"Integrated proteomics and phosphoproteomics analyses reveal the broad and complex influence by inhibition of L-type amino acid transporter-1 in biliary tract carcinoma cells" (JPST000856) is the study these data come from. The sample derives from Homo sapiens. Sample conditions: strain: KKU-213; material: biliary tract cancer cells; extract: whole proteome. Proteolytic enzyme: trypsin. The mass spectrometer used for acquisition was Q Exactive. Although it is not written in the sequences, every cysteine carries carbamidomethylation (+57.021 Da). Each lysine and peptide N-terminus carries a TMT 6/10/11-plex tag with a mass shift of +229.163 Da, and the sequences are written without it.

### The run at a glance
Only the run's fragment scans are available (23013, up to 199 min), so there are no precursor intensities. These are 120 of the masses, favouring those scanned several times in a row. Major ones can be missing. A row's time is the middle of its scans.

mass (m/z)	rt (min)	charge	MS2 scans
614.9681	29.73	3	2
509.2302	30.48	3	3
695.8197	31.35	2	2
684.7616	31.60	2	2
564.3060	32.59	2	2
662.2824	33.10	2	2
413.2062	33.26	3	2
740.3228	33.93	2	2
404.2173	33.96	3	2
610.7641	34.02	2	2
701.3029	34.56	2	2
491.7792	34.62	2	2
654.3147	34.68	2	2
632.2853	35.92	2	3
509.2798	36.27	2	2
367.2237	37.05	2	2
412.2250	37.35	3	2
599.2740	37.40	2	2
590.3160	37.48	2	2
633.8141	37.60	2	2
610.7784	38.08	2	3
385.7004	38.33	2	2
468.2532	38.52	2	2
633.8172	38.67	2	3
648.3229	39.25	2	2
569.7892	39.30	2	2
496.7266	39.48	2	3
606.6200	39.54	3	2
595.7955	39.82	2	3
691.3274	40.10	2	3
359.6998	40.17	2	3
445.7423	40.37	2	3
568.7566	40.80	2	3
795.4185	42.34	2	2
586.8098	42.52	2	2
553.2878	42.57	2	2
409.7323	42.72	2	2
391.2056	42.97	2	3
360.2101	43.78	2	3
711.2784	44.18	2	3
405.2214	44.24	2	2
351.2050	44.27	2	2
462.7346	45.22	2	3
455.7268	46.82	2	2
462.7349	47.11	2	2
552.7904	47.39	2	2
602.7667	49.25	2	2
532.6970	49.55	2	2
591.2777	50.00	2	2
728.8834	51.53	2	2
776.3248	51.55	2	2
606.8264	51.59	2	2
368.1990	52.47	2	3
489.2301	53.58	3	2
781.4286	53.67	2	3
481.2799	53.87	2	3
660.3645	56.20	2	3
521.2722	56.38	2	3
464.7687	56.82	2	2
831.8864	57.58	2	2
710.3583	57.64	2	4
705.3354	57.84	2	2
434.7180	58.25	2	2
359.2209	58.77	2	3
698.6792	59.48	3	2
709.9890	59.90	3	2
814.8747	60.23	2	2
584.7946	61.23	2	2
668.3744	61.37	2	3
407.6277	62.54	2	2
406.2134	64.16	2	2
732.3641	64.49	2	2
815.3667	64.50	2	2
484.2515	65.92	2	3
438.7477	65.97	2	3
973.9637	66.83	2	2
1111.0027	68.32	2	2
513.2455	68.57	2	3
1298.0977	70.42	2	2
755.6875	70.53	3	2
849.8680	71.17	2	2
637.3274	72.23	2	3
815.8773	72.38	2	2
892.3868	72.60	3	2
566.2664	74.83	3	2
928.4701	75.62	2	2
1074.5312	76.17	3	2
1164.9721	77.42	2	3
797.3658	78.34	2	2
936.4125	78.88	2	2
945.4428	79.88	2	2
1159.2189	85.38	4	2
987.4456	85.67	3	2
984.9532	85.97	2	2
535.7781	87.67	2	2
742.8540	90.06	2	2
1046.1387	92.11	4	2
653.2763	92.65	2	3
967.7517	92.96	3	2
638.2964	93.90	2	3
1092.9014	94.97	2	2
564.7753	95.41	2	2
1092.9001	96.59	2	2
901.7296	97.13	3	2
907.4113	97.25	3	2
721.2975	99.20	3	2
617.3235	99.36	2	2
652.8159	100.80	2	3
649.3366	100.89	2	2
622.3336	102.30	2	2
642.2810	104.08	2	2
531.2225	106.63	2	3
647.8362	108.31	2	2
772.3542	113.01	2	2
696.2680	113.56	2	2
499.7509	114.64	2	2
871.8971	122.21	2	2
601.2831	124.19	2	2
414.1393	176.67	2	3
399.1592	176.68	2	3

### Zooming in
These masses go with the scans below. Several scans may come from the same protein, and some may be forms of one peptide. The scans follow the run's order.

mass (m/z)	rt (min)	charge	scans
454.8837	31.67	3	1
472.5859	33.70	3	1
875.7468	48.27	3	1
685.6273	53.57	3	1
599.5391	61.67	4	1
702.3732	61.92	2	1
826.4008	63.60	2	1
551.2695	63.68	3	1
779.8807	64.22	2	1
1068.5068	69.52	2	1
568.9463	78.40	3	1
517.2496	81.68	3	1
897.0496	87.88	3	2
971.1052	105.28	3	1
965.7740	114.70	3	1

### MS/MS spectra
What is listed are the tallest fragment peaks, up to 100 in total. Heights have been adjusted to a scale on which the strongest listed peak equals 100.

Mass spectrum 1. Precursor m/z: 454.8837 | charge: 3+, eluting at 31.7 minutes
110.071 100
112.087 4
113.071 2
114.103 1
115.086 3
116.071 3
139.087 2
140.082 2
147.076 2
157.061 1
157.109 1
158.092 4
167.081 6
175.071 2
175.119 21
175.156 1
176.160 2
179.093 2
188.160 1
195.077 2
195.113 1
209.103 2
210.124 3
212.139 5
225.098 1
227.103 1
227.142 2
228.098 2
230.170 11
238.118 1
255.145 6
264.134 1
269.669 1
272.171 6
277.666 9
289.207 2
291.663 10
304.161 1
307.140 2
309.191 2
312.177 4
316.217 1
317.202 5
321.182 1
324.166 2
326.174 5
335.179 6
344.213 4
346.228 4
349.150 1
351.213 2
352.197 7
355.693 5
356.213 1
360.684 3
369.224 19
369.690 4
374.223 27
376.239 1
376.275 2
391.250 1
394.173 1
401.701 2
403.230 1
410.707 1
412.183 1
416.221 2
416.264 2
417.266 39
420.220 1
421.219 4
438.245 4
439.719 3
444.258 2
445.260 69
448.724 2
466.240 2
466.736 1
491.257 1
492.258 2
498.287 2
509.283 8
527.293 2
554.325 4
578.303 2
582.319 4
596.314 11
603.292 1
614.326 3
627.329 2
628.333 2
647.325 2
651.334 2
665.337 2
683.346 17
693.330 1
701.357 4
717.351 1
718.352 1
Explained peaks: y1+ = 175.119, y2+ = 272.171, y3+ = 369.224, y5+ = 527.293, y6+ = 614.326, b1+ = 317.202, b2+ = 374.223, b3+ = 445.260, b4+ = 582.319, b4++ = 291.663, y1-H2O+ = 157.109, y1-NH3+ = 158.092, y2-NH3+ = 255.145, y3-H2O+ = 351.213, y3-NH3+ = 352.197, y4-H2O+ = 438.245, y5-H2O+ = 509.283, y6-H2O+ = 596.314, y7-H3PO4+ = 683.346, y8-H3PO4++ = 410.707, b2-H2O+ = 356.213, b5-H3PO4++ = 326.174, b6-H3PO4++ = 369.690, b8-H3PO4++ = 448.724, a1+ = 289.207, a2+ = 346.228, a3+ = 417.266, a4+ = 554.325, internal PP = 195.113, internal AH = 209.103, H immonium = 110.071, R-NH3 immonium = 112.087, cleaved tag = 230.170
Proposed peptides:
* SGAHS[Phospho]SASPPR - medium
* SGAHSS[Phospho]ASPPR - very low
Same sequence; the site is what is uncertain.
Source protein: Negative elongation factor E (NELFE, P18615)

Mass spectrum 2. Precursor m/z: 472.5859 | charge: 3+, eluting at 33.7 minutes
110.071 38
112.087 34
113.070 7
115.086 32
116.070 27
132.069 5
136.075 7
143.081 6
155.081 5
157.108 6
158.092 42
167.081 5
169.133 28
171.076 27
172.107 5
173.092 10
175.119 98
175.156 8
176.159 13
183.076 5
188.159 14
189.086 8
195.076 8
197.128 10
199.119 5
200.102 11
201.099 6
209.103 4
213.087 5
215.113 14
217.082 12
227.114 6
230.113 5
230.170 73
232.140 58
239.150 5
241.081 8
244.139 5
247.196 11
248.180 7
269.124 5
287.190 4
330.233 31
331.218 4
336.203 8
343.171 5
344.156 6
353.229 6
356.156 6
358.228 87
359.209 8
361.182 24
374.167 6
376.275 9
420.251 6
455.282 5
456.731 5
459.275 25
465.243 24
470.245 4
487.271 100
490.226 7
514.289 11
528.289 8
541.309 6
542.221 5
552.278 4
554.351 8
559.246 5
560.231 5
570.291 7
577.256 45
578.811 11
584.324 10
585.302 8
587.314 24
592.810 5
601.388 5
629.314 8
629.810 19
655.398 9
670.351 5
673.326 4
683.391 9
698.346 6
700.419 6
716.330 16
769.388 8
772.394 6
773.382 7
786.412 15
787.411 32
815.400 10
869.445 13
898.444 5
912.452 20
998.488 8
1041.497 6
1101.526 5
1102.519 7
Explained peaks: y1+ = 175.119, y2+ = 232.140, y3+ = 361.182, y4+ = 490.226, y5+ = 577.256, y8++ = 465.243, b1+ = 358.228, b2+ = 487.271, b3+ = 584.324, b4+ = 683.391, b5++ = 420.251, b7++ = 528.289, b8++ = 592.810, y1-H2O+ = 157.108, y1-NH3+ = 158.092, y2-NH3+ = 215.113, y3-H2O+ = 343.171, y3-NH3+ = 344.156, y5-H2O+ = 559.246, y5-NH3+ = 560.231, y6-NH3+ = 716.330, y7-NH3+ = 815.400, y8-NH3+ = 912.452, y8-NH3++ = 456.731, y9-NH3+ = 1041.497, b2-NH3+ = 470.245, a1+ = 330.233, a2+ = 459.275, a4+ = 655.398, internal PV-CO = 169.133, internal SE-CO = 189.086, internal PV = 197.128, internal SE = 217.082, internal RS = 244.139, internal PVR = 353.229, internal PVRSEE = 698.346, R-NH3 immonium = 112.087, cleaved tag = 230.170
Proposed peptides:
* QEPVRSEEGR - high
Source protein: Rho-related GTP-binding protein RhoC (RHOC, P08134)

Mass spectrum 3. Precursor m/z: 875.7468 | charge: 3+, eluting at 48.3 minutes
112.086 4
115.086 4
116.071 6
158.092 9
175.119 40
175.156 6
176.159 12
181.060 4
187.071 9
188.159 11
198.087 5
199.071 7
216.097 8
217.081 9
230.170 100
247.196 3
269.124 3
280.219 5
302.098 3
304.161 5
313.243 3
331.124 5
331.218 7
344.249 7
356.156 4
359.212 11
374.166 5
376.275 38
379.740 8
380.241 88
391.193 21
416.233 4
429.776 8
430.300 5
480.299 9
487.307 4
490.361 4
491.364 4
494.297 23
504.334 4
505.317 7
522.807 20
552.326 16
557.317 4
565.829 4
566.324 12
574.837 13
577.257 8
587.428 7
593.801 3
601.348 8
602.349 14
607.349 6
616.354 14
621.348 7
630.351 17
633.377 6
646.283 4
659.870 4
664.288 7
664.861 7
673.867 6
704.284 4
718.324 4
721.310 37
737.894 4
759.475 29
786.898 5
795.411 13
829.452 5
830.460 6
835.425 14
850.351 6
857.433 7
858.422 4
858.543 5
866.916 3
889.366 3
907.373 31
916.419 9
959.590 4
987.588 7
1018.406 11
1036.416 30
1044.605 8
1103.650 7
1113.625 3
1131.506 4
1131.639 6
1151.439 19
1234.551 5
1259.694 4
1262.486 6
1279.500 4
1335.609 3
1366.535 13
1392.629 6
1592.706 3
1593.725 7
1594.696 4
Explained peaks: y1+ = 175.119, y2+ = 304.161, y3+ = 391.193, y5+ = 577.257, y6+ = 664.288, y7+ = 721.310, y8+ = 850.351, y9+ = 907.373, y10+ = 1036.416, y11+ = 1151.439, y12+ = 1279.500, y13+ = 1366.535, b1+ = 587.428, b3+ = 759.475, b3++ = 380.241, b4+ = 858.543, b4++ = 429.776, b5+ = 987.588, b5++ = 494.297, b6+ = 1044.605, b6++ = 522.807, b7+ = 1131.639, b7++ = 566.324, b8+ = 1259.694, b8++ = 630.351, b9++ = 673.867, b10++ = 737.894, b11++ = 795.411, y1-NH3+ = 158.092, y3-NH3+ = 374.166, y6-H2O+ = 646.283, y7-NH3+ = 704.284, y9-H2O+ = 889.366, y10-H2O+ = 1018.406, b7-H2O+ = 1113.625, b7-H2O++ = 557.317, b8-H2O++ = 621.348, b9-H2O++ = 664.861, b11-NH3++ = 786.898, a5+ = 959.590, a7+ = 1103.650, internal EG = 187.071, internal SQ-H2O = 198.087, internal ES-H2O = 199.071, internal SQ = 216.097, internal ES = 217.081, internal DEG = 302.098, internal SQD = 331.124, R-NH3 immonium = 112.086, cleaved tag = 230.170
Proposed peptides:
* KGDVEGSQSQDEGEGSGESER - high
Source protein: Structural maintenance of chromosomes protein 3 (SMC3, Q9UQE7)

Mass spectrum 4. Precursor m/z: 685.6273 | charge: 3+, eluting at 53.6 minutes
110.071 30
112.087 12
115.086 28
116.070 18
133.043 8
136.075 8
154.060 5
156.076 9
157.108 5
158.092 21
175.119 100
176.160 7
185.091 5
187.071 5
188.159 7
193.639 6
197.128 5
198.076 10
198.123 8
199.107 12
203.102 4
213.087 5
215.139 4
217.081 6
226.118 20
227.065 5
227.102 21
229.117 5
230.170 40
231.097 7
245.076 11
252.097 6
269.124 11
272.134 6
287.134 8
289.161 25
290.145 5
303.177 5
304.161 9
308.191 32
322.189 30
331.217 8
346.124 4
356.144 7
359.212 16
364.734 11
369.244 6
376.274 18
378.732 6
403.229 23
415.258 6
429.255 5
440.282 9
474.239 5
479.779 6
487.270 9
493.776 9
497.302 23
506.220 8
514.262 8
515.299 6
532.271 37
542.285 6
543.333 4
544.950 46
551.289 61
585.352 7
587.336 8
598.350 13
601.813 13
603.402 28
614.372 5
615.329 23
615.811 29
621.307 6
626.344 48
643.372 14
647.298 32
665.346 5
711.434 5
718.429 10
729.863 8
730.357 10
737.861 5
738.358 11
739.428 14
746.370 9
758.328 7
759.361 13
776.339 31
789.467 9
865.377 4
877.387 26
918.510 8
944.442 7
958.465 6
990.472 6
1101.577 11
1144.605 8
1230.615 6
Explained peaks: y1+ = 175.119, y2+ = 303.177, y6+ = 759.361, b1+ = 359.212, b2+ = 487.270, b3+ = 615.329, b4+ = 746.370, y1-H2O+ = 157.108, y1-NH3+ = 158.092, a1+ = 331.217, a3+ = 587.336, R-NH3 immonium = 112.087, C(cam) immonium = 133.043, cleaved tag = 230.170
Proposed peptides:
* EQQMCETCPETEQR - fairly high
Source protein: Putative pre-mRNA-splicing factor ATP-dependent RNA helicase DHX32 (DHX32, Q7L7V1)

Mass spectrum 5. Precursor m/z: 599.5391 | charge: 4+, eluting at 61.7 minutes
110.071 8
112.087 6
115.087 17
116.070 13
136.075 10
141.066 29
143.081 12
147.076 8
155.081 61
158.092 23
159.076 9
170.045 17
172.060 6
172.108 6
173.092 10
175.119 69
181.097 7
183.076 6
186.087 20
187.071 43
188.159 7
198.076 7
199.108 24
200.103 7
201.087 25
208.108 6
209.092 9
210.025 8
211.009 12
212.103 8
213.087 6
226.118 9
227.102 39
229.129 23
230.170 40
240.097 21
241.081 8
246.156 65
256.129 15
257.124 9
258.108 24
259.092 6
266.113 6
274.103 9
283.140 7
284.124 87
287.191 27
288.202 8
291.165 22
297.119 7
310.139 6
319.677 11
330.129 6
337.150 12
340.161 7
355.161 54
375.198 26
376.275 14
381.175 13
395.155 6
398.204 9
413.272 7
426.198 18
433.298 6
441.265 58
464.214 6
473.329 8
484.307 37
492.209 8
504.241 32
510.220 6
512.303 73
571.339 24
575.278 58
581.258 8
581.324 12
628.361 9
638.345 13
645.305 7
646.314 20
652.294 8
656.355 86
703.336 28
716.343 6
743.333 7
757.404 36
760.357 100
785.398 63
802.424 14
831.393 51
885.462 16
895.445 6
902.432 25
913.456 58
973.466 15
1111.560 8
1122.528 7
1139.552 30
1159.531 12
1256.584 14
Explained peaks: y1+ = 175.119, y2+ = 246.156, y3+ = 375.198, y4+ = 504.241, y5+ = 575.278, y6+ = 646.314, y7+ = 703.336, y8+ = 760.357, y9+ = 831.393, y10+ = 902.432, y11+ = 973.466, y13+ = 1159.531, y14+ = 1256.584, b1+ = 287.191, b3+ = 441.265, b4+ = 512.303, b6+ = 656.355, b7+ = 785.398, b8+ = 913.456, b10+ = 1139.552, y1-NH3+ = 158.092, y2-NH3+ = 229.129, y8-NH3+ = 743.333, b5-H2O+ = 581.324, b6-H2O+ = 638.345, b8-H2O+ = 895.445, b10-NH3+ = 1122.528, a3+ = 413.272, a4+ = 484.307, a6+ = 628.361, a7+ = 757.404, a8+ = 885.462, a10+ = 1111.560, internal AA-CO = 115.087, internal AS-H2O = 141.066, internal AA = 143.081, internal PG = 155.081, internal AS = 159.076, internal EA-CO = 173.092, internal EA-H2O = 183.076, internal AGG = 186.087, internal GE = 187.071, internal PE-CO = 199.108, internal AAG = 200.103, internal EA = 201.087, internal PE-H2O = 209.092, internal QP = 226.118, internal PE = 227.102, internal EQ-H2O = 240.097, internal EE-H2O = 241.081, internal AAGG = 257.124, internal EQ = 258.108, internal EE = 259.092, internal EPG-H2O = 266.113, internal SGE = 274.103, internal EPG = 284.124, internal AEE = 330.129, internal EQP-H2O = 337.150, internal EQP = 355.161, internal PEPG = 381.175, internal PGEAA = 426.198, internal PEPGE = 510.220, internal PEPGEA = 581.258, R-NH3 immonium = 112.087, cleaved tag = 230.170
Proposed peptides:
* GPGASGEQPEPGEAAAGGAAEEAR - high
Source protein: Golgi resident protein GCP60 (ACBD3, Q9H3P7)

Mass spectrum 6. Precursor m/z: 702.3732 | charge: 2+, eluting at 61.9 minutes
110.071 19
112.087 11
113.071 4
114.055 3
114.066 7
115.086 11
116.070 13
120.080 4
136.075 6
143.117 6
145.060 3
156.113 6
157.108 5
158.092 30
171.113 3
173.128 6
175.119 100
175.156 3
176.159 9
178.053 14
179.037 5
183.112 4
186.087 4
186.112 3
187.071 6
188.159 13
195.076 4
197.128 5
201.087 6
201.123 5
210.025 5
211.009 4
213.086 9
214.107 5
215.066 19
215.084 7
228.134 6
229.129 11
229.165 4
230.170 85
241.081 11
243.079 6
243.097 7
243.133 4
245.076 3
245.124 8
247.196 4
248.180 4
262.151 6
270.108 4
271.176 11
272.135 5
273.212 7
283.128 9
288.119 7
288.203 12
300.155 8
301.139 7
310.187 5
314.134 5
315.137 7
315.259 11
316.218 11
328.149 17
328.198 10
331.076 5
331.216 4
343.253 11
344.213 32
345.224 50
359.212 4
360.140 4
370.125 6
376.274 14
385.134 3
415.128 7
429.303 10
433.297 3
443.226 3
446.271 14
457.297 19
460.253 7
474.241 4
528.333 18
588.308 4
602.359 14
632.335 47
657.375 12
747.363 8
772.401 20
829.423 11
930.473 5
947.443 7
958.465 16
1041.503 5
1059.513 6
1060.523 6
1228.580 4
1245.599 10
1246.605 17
Explained peaks: y1+ = 175.119, y3+ = 345.224, y4+ = 446.271, y6+ = 632.335, y7+ = 747.363, y9+ = 947.443, y10+ = 1060.523, b1+ = 344.213, b2+ = 457.297, b3+ = 528.333, b4+ = 657.375, b5+ = 772.401, b6+ = 829.423, b7+ = 958.465, b8+ = 1059.513, y1-H2O+ = 157.108, y1-NH3+ = 158.092, y2-NH3+ = 229.129, y3-NH3+ = 328.198, b8-H2O+ = 1041.503, a1+ = 316.218, a2+ = 429.303, a7+ = 930.473, internal VA-CO = 143.117, internal VA = 171.113, internal TV-CO = 173.128, internal TV-H2O = 183.112, internal GE = 187.071, internal AE = 201.087, internal TV = 201.123, internal ED = 245.076, internal GET-H2O = 270.108, internal GET = 288.119, R-NH3 immonium = 112.087, cleaved tag = 230.170
Proposed peptides:
* NLAEDGETVAR - high
Source protein: RCC1 domain-containing protein 1 (RCCD1, A6NED2)

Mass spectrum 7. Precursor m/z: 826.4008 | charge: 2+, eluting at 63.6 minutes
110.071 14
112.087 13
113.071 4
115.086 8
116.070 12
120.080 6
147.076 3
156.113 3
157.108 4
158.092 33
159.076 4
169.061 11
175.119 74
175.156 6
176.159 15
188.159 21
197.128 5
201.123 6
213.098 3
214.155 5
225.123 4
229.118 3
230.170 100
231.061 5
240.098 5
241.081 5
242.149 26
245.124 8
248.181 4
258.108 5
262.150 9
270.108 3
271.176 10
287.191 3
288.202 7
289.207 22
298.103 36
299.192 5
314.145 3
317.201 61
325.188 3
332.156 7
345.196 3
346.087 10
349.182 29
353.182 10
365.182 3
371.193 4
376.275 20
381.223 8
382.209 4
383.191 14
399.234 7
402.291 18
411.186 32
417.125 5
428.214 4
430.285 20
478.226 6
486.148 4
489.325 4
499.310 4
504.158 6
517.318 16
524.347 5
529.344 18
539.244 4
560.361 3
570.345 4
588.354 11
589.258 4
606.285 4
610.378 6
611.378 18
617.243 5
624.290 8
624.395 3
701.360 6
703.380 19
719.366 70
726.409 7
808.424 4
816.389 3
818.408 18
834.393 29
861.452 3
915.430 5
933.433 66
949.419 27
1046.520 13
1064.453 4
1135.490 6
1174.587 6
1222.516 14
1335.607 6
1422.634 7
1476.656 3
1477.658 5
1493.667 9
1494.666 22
Explained peaks: y1+ = 175.119, y2+ = 262.150, y3+ = 349.182, y4+ = 478.226, y5+ = 606.285, y6+ = 719.366, y7+ = 834.393, y8+ = 949.419, y9+ = 1064.453, y10+ = 1135.490, y11+ = 1222.516, y12+ = 1335.607, b1+ = 317.201, b2+ = 430.285, b3+ = 517.318, b4+ = 588.354, b5+ = 703.380, b6+ = 818.408, b7+ = 933.433, b8+ = 1046.520, b9+ = 1174.587, y1-H2O+ = 157.108, y1-NH3+ = 158.092, y2-NH3+ = 245.124, y3-NH3+ = 332.156, y5-NH3+ = 589.258, y6-H2O+ = 701.360, y7-H2O+ = 816.389, b3-H2O+ = 499.310, b4-H2O+ = 570.345, b7-H2O+ = 915.430, a1+ = 289.207, a2+ = 402.291, a3+ = 489.325, a4+ = 560.361, internal SA = 159.076, internal IS = 201.123, internal LQ-CO = 214.155, internal DL = 229.118, internal DD = 231.061, internal QE-H2O = 240.098, internal LQ = 242.149, internal QE = 258.108, internal DDD = 346.087, internal LQE-H2O = 353.182, internal LQE = 371.193, internal ADDD = 417.125, R-NH3 immonium = 112.087, cleaved tag = 230.170
Proposed peptides:
* SISADDDLQESSR - high
Source protein: Negative elongation factor E (NELFE, P18615)

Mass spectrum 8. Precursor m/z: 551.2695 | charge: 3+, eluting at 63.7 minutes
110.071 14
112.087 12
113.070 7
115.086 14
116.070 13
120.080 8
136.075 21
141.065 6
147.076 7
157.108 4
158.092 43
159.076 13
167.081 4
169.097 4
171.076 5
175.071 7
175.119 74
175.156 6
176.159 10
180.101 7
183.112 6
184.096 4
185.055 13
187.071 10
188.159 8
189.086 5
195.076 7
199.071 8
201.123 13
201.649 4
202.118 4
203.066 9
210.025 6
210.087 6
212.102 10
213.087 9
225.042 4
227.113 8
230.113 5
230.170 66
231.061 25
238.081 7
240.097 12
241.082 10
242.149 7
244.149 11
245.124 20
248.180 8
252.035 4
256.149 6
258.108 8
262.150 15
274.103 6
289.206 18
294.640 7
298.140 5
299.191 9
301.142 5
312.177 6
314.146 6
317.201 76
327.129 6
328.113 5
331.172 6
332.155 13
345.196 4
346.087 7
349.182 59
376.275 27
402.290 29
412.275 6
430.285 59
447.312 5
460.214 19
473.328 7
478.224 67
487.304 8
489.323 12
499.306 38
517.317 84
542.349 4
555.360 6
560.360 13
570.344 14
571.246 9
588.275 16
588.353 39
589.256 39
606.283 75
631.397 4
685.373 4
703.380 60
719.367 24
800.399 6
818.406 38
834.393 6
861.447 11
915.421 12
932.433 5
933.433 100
Same neutral mass as scan 7, in a different charge state and at about the same time. Recurring here: that scan's b7+, y1+, y2+, y3+, y4+, y5+, y6+ and y7+.
Explained peaks: y1+ = 175.119, y2+ = 262.150, y3+ = 349.182, y4+ = 478.224, y5+ = 606.283, y6+ = 719.367, y7+ = 834.393, b1+ = 317.201, b2+ = 430.285, b3+ = 517.317, b4+ = 588.353, b5+ = 703.380, b6+ = 818.406, b7+ = 933.433, y1-H2O+ = 157.108, y1-NH3+ = 158.092, y2-NH3+ = 245.124, y3-H2O+ = 331.172, y3-NH3+ = 332.155, y4-H2O+ = 460.214, y5-H2O+ = 588.275, y5-NH3+ = 589.256, y5-H2O++ = 294.640, b2-H2O+ = 412.275, b3-H2O+ = 499.306, b4-H2O+ = 570.344, b5-H2O+ = 685.373, b6-H2O+ = 800.399, b7-H2O+ = 915.421, a1+ = 289.206, a2+ = 402.290, a3+ = 489.323, a4+ = 560.360, internal SA-H2O = 141.065, internal SS-CO = 147.076, internal SA = 159.076, internal SS = 175.071, internal IS-H2O = 183.112, internal AD = 187.071, internal IS = 201.123, internal DD-CO = 203.066, internal QE-CO = 230.113, internal DD = 231.061, internal QE-H2O = 240.097, internal LQ = 242.149, internal QE = 258.108, internal SAD = 274.103, internal DDD = 346.087, R-NH3 immonium = 112.087, cleaved tag = 230.170
Proposed peptides:
* SISADDDLQESSR - high
Source protein: Negative elongation factor E (NELFE, P18615)

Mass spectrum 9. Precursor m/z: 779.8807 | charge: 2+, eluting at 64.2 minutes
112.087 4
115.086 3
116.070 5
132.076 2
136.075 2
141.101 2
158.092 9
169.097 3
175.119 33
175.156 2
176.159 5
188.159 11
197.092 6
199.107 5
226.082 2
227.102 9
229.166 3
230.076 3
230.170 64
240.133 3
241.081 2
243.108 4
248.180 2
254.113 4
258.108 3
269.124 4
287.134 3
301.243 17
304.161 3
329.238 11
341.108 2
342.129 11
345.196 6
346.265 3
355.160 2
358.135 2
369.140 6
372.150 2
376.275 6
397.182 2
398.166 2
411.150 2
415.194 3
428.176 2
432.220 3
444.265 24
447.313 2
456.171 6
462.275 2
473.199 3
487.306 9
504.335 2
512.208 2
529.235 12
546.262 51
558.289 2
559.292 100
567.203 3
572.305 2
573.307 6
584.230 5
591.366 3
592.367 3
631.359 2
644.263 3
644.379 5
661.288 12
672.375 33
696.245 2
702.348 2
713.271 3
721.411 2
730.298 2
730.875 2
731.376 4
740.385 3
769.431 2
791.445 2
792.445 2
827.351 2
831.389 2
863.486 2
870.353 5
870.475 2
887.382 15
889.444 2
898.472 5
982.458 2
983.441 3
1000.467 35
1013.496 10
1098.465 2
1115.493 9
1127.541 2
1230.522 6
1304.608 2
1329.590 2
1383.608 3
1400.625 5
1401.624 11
Explained peaks: y1+ = 175.119, y2+ = 304.161, y3+ = 432.220, y4+ = 546.262, y5+ = 661.288, y7+ = 887.382, y8+ = 1000.467, y9+ = 1115.493, y10+ = 1230.522, b1+ = 329.238, b2+ = 444.265, b3+ = 559.292, b4+ = 672.375, b5+ = 769.431, b6+ = 898.472, b7+ = 1013.496, b8+ = 1127.541, y1-NH3+ = 158.092, y2-NH3+ = 287.134, y3-NH3+ = 415.194, y4-NH3+ = 529.235, y5-NH3+ = 644.263, y7-NH3+ = 870.353, y8-H2O+ = 982.458, y8-NH3+ = 983.441, y9-NH3+ = 1098.465, a1+ = 301.243, a4+ = 644.379, a6+ = 870.475, internal PE-CO = 199.107, internal PE = 227.102, internal DN = 230.076, internal NQ = 243.108, internal QE = 258.108, internal PED = 342.129, internal DNQ = 358.135, internal NQE = 372.150, internal PEDN = 456.171, internal PEDNQ = 584.230, internal PEDNQE = 713.271, R-NH3 immonium = 112.087, cleaved tag = 230.170
Proposed peptides:
* VDDLPEDNQER - high
Source protein: Sister chromatid cohesion protein DCC1 (DSCC1, Q9BVC3)

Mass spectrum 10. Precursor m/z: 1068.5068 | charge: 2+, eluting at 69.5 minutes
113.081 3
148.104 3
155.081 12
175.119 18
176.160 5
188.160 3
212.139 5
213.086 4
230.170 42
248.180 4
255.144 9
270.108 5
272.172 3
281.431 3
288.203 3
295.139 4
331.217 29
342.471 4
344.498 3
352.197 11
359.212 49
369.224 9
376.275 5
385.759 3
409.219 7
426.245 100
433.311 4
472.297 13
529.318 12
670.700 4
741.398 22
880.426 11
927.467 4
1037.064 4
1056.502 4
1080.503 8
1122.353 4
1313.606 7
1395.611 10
Explained peaks: y1+ = 175.119, y2+ = 272.172, y3+ = 369.224, y4+ = 426.245, y10+ = 880.426, y12+ = 1080.503, y15+ = 1395.611, b1+ = 359.212, b2+ = 472.297, b3+ = 529.318, b5+ = 741.398, b7+ = 927.467, b8+ = 1056.502, b11+ = 1313.606, y2-NH3+ = 255.144, y3-NH3+ = 352.197, y4-NH3+ = 409.219, a1+ = 331.217, internal GP = 155.081, internal PD = 213.086, internal GPD = 270.108, cleaved tag = 230.170
Proposed peptides:
* ELGPDGEEAEGPGAGDGPPR - high
Source protein: Negative elongation factor E (NELFE, P18615)

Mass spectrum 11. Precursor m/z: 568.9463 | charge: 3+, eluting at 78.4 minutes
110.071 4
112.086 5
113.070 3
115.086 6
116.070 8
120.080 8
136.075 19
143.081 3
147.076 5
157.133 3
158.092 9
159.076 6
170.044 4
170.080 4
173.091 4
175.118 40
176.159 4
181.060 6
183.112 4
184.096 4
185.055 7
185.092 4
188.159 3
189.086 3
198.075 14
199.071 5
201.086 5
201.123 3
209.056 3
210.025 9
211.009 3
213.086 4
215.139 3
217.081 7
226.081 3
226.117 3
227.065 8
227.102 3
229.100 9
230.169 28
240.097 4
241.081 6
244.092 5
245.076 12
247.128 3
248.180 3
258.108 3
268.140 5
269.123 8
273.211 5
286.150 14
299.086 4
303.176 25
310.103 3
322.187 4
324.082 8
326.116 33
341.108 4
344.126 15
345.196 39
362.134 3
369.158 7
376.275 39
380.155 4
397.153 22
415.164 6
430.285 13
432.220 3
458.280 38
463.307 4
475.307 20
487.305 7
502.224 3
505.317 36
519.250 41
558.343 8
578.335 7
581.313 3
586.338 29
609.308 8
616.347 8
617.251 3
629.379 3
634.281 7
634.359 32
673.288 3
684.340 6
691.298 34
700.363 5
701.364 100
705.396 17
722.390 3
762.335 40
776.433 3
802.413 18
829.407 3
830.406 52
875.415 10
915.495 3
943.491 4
Explained peaks: y1+ = 175.118, y2+ = 303.176, y3+ = 432.220, y4+ = 519.250, y5+ = 634.281, y6+ = 691.298, y7+ = 762.335, y8+ = 875.415, b1+ = 345.196, b2+ = 458.280, b3+ = 586.338, b4+ = 701.364, b5+ = 830.406, b6+ = 943.491, y1-NH3+ = 158.092, y2-NH3+ = 286.150, y4-NH3+ = 502.224, y5-NH3+ = 617.251, y6-H2O+ = 673.288, b4-NH3+ = 684.340, a2+ = 430.285, a3+ = 558.343, a5+ = 802.413, a6+ = 915.495, internal SE-CO = 189.086, internal SE-H2O = 199.071, internal SE = 217.081, internal DE-H2O = 227.065, internal EQ-H2O = 240.097, internal QD = 244.092, internal DE = 245.076, internal EQ = 258.108, R-NH3 immonium = 112.086, cleaved tag = 230.169
Proposed peptides:
* DLQDELAGN[Deamidated]SEQR - high
Source protein: Structural maintenance of chromosomes protein 3 (SMC3, Q9UQE7)

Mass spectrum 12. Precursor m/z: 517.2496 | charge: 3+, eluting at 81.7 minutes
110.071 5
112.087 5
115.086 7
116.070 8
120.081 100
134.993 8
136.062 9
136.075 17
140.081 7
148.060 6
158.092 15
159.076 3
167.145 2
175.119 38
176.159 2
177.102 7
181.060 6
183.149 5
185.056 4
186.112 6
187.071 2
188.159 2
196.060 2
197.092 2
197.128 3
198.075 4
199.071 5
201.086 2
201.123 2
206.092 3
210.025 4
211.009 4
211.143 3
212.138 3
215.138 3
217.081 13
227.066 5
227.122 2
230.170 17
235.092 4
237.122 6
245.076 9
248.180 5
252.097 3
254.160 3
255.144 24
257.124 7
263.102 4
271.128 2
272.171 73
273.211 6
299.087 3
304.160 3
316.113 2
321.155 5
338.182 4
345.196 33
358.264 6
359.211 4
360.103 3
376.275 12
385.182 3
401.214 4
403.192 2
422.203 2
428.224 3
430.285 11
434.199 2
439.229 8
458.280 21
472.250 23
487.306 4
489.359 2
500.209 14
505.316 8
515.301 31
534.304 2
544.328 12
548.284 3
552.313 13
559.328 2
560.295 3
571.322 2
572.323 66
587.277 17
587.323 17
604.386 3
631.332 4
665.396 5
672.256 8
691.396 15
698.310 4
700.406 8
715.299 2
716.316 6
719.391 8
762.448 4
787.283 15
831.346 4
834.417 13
Explained peaks: y1+ = 175.119, y2+ = 272.171, y3+ = 401.214, y4+ = 472.250, y5+ = 587.277, y6+ = 716.316, y7+ = 831.346, b1+ = 345.196, b2+ = 458.280, b3+ = 515.301, b4+ = 572.323, b5+ = 719.391, b6+ = 834.417, y1-NH3+ = 158.092, y2-H2O+ = 254.160, y2-NH3+ = 255.144, y6-H2O+ = 698.310, a2+ = 430.285, a3+ = 487.306, a4+ = 544.328, a5+ = 691.396, internal DA-CO = 159.076, internal DA = 187.071, internal AE = 201.086, internal DE-CO = 217.081, internal DE-H2O = 227.066, internal DE = 245.076, internal FD = 263.102, internal EDA = 316.113, internal DED = 360.103, R-NH3 immonium = 112.087, F immonium = 120.081, cleaved tag = 230.170
Proposed peptides:
* DLGGFDEDAEPR - high
Source protein: 45 kDa calcium-binding protein (SDF4, Q9BRK5)

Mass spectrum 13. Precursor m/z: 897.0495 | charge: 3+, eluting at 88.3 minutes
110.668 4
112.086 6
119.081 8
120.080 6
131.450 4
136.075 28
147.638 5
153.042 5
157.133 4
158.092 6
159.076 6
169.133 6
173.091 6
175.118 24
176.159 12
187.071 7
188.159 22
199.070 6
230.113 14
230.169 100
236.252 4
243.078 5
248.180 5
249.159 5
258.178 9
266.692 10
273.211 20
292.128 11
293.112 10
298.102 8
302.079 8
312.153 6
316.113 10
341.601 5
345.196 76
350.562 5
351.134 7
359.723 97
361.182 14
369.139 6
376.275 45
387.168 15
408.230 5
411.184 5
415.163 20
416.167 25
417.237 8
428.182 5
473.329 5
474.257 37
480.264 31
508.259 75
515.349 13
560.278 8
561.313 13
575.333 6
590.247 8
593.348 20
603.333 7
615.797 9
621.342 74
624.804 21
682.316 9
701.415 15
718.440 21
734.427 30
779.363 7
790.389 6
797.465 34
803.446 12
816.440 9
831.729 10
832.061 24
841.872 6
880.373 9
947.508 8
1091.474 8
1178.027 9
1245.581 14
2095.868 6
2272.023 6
Explained peaks: y1+ = 376.275, y2++ = 266.692, y4+ = 718.440, y4++ = 359.723, y5++ = 417.237, y6+ = 947.508, y6++ = 474.257, y8++ = 560.278, y9++ = 624.804, y10++ = 682.316, b1+ = 345.196, b2+ = 508.259, b3+ = 621.342, b4+ = 734.427, y2-NH3+ = 515.349, y2-NH3++ = 258.178, y4-NH3+ = 701.415, y5-NH3+ = 816.440, y5-H2O++ = 408.230, y9-H2O++ = 615.797, b3-H2O+ = 603.333, b5-H3PO4+ = 803.446, a2+ = 480.264, a3+ = 593.348, internal EG-CO = 159.076, internal EG = 187.071, R-NH3 immonium = 112.086, Y immonium = 136.075, cleaved tag = 230.169
Proposed peptides:
* DYLLS[Phospho]ES[Phospho]EDEGDNDGERK - high
Source protein: U3 small nucleolar RNA-associated protein 14 homolog A (UTP14A, Q9BVJ6)

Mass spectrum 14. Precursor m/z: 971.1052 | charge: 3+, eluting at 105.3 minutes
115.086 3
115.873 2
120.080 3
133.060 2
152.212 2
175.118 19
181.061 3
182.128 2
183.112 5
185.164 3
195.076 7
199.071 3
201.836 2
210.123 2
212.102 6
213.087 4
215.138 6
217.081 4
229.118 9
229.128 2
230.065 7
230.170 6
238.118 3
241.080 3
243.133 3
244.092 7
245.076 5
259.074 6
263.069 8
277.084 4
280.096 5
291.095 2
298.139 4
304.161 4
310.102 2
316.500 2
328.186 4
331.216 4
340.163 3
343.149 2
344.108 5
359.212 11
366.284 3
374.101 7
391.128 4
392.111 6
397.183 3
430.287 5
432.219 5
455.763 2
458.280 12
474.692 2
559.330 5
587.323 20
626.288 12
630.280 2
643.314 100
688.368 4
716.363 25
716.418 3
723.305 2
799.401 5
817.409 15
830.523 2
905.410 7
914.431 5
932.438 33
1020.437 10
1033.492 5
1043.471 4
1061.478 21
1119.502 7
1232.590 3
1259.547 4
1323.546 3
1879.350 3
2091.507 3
Explained peaks: y1+ = 175.118, y2+ = 304.161, y3+ = 432.219, y5+ = 643.314, y7+ = 905.410, y8+ = 1020.437, y9+ = 1119.502, y10+ = 1232.590, b1+ = 359.212, b2+ = 458.280, b3+ = 587.323, b4+ = 716.363, b5+ = 817.409, b6+ = 932.438, b7+ = 1061.478, b9+ = 1323.546, y5-NH3+ = 626.288, b5-H2O+ = 799.401, b6-H2O+ = 914.431, b7-H2O+ = 1043.471, b9-CH4SO+ = 1259.547, a1+ = 331.216, a2+ = 430.287, a3+ = 559.330, a4+ = 688.368, a7+ = 1033.492, internal TD-H2O = 199.071, internal PN = 212.102, internal DP = 213.087, internal EL-CO = 215.138, internal TD = 217.081, internal VE = 229.118, internal EL = 243.133, internal DQ = 244.092, internal DE = 245.076, internal EM[Oxidation]-H2O = 259.074, internal M[Oxidation]D = 263.069, internal EM[Oxidation] = 277.084, internal LVD = 328.186, internal PNQ = 340.163, internal DEM[Oxidation]-H2O = 374.101, internal M[Oxidation]DQ = 391.128, internal DEM[Oxidation] = 392.111, F immonium = 120.080, cleaved tag = 230.170
Proposed peptides:
* EVEETDEM[Oxidation]DQVELVDFDPNQER - high
Source protein: DnaJ homolog subfamily A member 1 (DNAJA1, P31689)

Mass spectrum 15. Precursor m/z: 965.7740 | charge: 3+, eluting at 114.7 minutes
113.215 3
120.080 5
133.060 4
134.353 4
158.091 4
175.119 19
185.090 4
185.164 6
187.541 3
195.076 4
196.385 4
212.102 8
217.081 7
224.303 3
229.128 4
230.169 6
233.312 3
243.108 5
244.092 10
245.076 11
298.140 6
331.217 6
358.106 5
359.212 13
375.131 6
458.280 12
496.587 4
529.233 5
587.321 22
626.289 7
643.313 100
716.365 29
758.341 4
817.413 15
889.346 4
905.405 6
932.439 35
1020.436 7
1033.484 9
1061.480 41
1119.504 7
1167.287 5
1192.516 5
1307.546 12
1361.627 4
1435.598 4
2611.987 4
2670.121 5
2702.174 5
Relative to scan 14, this peptide measures about 15.99 Da lighter. Recurring here: that scan's b5+, b6+, b7+, y1+, y5+, y7+, y8+ and y9+. Shifted by that mass: scan 14's b9+ to 1307.546.
Explained peaks: y1+ = 175.119, y5+ = 643.313, y6+ = 758.341, y7+ = 905.405, y8+ = 1020.436, y9+ = 1119.504, y11+ = 1361.627, b1+ = 359.212, b2+ = 458.280, b3+ = 587.321, b4+ = 716.365, b5+ = 817.413, b6+ = 932.439, b7+ = 1061.480, b8+ = 1192.516, b9+ = 1307.546, b10+ = 1435.598, y1-NH3+ = 158.091, y4-NH3+ = 529.233, y5-NH3+ = 626.289, a1+ = 331.217, a7+ = 1033.484, internal PN = 212.102, internal TD = 217.081, internal NQ = 243.108, internal DQ = 244.092, internal DE = 245.076, internal MDQ = 375.131, F immonium = 120.080, cleaved tag = 230.169
Proposed peptides:
* EVEETDEMDQVELVDFDPNQER - high
Source protein: DnaJ homolog subfamily A member 1 (DNAJA1, P31689)

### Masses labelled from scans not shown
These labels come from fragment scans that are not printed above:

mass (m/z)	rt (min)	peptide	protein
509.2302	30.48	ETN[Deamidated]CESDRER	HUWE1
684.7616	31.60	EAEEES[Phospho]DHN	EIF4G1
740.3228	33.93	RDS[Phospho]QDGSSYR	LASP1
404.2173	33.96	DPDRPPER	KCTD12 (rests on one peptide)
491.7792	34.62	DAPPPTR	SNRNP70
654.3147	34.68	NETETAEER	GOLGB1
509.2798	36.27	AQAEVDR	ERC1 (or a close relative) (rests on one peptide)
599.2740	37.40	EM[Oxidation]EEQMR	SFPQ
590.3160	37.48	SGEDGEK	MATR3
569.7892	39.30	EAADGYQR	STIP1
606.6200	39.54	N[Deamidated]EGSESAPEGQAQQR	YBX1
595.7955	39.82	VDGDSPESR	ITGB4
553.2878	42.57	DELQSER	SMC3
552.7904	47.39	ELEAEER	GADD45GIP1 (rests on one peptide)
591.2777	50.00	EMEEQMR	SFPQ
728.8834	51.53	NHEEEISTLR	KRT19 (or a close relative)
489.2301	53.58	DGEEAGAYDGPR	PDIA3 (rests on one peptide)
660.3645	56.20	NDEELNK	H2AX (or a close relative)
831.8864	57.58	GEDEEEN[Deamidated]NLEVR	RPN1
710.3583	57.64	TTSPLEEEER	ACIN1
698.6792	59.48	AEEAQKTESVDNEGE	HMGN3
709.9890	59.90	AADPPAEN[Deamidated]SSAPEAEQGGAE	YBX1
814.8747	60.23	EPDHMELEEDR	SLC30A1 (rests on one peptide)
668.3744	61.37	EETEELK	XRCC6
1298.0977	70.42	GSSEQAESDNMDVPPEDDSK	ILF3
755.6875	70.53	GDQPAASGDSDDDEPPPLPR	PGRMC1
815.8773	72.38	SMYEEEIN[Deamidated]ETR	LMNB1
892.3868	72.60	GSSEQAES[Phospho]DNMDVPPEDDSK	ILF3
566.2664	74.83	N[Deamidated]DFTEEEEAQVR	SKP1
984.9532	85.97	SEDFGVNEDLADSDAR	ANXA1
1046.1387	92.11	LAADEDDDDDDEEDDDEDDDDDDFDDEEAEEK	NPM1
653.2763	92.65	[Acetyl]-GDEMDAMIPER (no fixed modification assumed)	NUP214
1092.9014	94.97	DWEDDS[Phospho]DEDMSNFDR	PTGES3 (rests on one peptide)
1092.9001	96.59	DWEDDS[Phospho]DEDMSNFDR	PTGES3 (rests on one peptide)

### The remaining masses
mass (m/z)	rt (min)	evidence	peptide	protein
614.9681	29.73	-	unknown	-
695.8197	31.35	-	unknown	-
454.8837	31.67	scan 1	SGAHS[Phospho]SASPPR (site uncertain)	NELFE
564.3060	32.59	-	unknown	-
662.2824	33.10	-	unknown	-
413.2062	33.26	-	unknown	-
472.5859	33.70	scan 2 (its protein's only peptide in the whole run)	QEPVRSEEGR	RHOC (rests on one peptide)
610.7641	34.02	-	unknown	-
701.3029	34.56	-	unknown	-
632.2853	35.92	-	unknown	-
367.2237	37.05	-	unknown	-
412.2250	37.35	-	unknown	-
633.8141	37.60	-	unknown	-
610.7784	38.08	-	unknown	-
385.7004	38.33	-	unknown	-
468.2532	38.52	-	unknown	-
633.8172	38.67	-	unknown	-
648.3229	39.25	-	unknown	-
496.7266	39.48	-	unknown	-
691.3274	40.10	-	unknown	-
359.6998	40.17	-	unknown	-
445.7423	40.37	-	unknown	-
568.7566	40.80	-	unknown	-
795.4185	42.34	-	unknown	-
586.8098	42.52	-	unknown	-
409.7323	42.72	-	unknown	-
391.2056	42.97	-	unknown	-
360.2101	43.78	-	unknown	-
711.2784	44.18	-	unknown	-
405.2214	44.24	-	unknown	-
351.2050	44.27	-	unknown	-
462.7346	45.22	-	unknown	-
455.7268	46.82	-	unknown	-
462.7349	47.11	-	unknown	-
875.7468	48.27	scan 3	KGDVEGSQSQDEGEGSGESER	SMC3
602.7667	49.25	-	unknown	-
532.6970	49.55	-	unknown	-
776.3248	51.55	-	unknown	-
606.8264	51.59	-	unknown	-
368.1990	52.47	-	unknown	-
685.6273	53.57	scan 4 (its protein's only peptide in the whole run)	EQQMCETCPETEQR	DHX32 (rests on one peptide)
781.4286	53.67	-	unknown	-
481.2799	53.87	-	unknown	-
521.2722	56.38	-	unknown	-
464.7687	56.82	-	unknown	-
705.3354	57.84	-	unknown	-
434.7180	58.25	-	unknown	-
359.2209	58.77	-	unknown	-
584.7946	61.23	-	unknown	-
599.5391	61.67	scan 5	GPGASGEQPEPGEAAAGGAAEEAR	ACBD3
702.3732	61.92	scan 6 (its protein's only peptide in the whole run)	NLAEDGETVAR	RCCD1 (rests on one peptide)
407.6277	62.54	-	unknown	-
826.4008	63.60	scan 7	SISADDDLQESSR	NELFE
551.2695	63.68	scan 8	SISADDDLQESSR	NELFE
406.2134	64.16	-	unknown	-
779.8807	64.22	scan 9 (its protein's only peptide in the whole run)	VDDLPEDNQER	DSCC1 (rests on one peptide)
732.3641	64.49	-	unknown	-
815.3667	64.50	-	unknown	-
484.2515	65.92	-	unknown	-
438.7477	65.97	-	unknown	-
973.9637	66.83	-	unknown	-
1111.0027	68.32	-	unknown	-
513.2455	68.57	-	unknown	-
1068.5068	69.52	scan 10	ELGPDGEEAEGPGAGDGPPR	NELFE
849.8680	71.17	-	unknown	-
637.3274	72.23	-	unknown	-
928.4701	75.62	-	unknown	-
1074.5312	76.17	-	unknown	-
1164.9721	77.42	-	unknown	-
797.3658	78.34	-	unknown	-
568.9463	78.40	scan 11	DLQDELAGN[Deamidated]SEQR	SMC3
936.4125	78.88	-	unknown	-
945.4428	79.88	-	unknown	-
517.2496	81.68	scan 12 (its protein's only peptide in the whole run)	DLGGFDEDAEPR	SDF4 (rests on one peptide)
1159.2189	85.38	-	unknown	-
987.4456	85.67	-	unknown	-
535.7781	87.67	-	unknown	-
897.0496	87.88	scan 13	DYLLS[Phospho]ES[Phospho]EDEGDNDGERK	UTP14A
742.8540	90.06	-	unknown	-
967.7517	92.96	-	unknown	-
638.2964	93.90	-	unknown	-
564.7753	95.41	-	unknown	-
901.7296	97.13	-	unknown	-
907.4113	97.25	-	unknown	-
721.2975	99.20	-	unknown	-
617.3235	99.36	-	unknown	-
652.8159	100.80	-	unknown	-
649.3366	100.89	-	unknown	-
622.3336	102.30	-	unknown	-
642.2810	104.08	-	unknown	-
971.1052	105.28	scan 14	EVEETDEM[Oxidation]DQVELVDFDPNQER	DNAJA1
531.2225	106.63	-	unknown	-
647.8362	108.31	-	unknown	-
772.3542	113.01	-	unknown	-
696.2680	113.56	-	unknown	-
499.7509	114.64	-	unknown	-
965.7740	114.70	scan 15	EVEETDEMDQVELVDFDPNQER	DNAJA1
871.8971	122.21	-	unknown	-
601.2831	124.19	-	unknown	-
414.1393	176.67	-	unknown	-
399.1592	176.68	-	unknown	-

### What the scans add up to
- Scans 1, 7, 8 and 10: 3 peptides of Negative elongation factor E (NELFE, P18615). These scans cover residues 113-125, 145-164 and 174-184 of its 380 residues.
- Scans 3 and 11: 2 peptides of Structural maintenance of chromosomes protein 3 (SMC3, Q9UQE7). These scans cover residues 311-323 and 1059-1079 of its 1217 residues.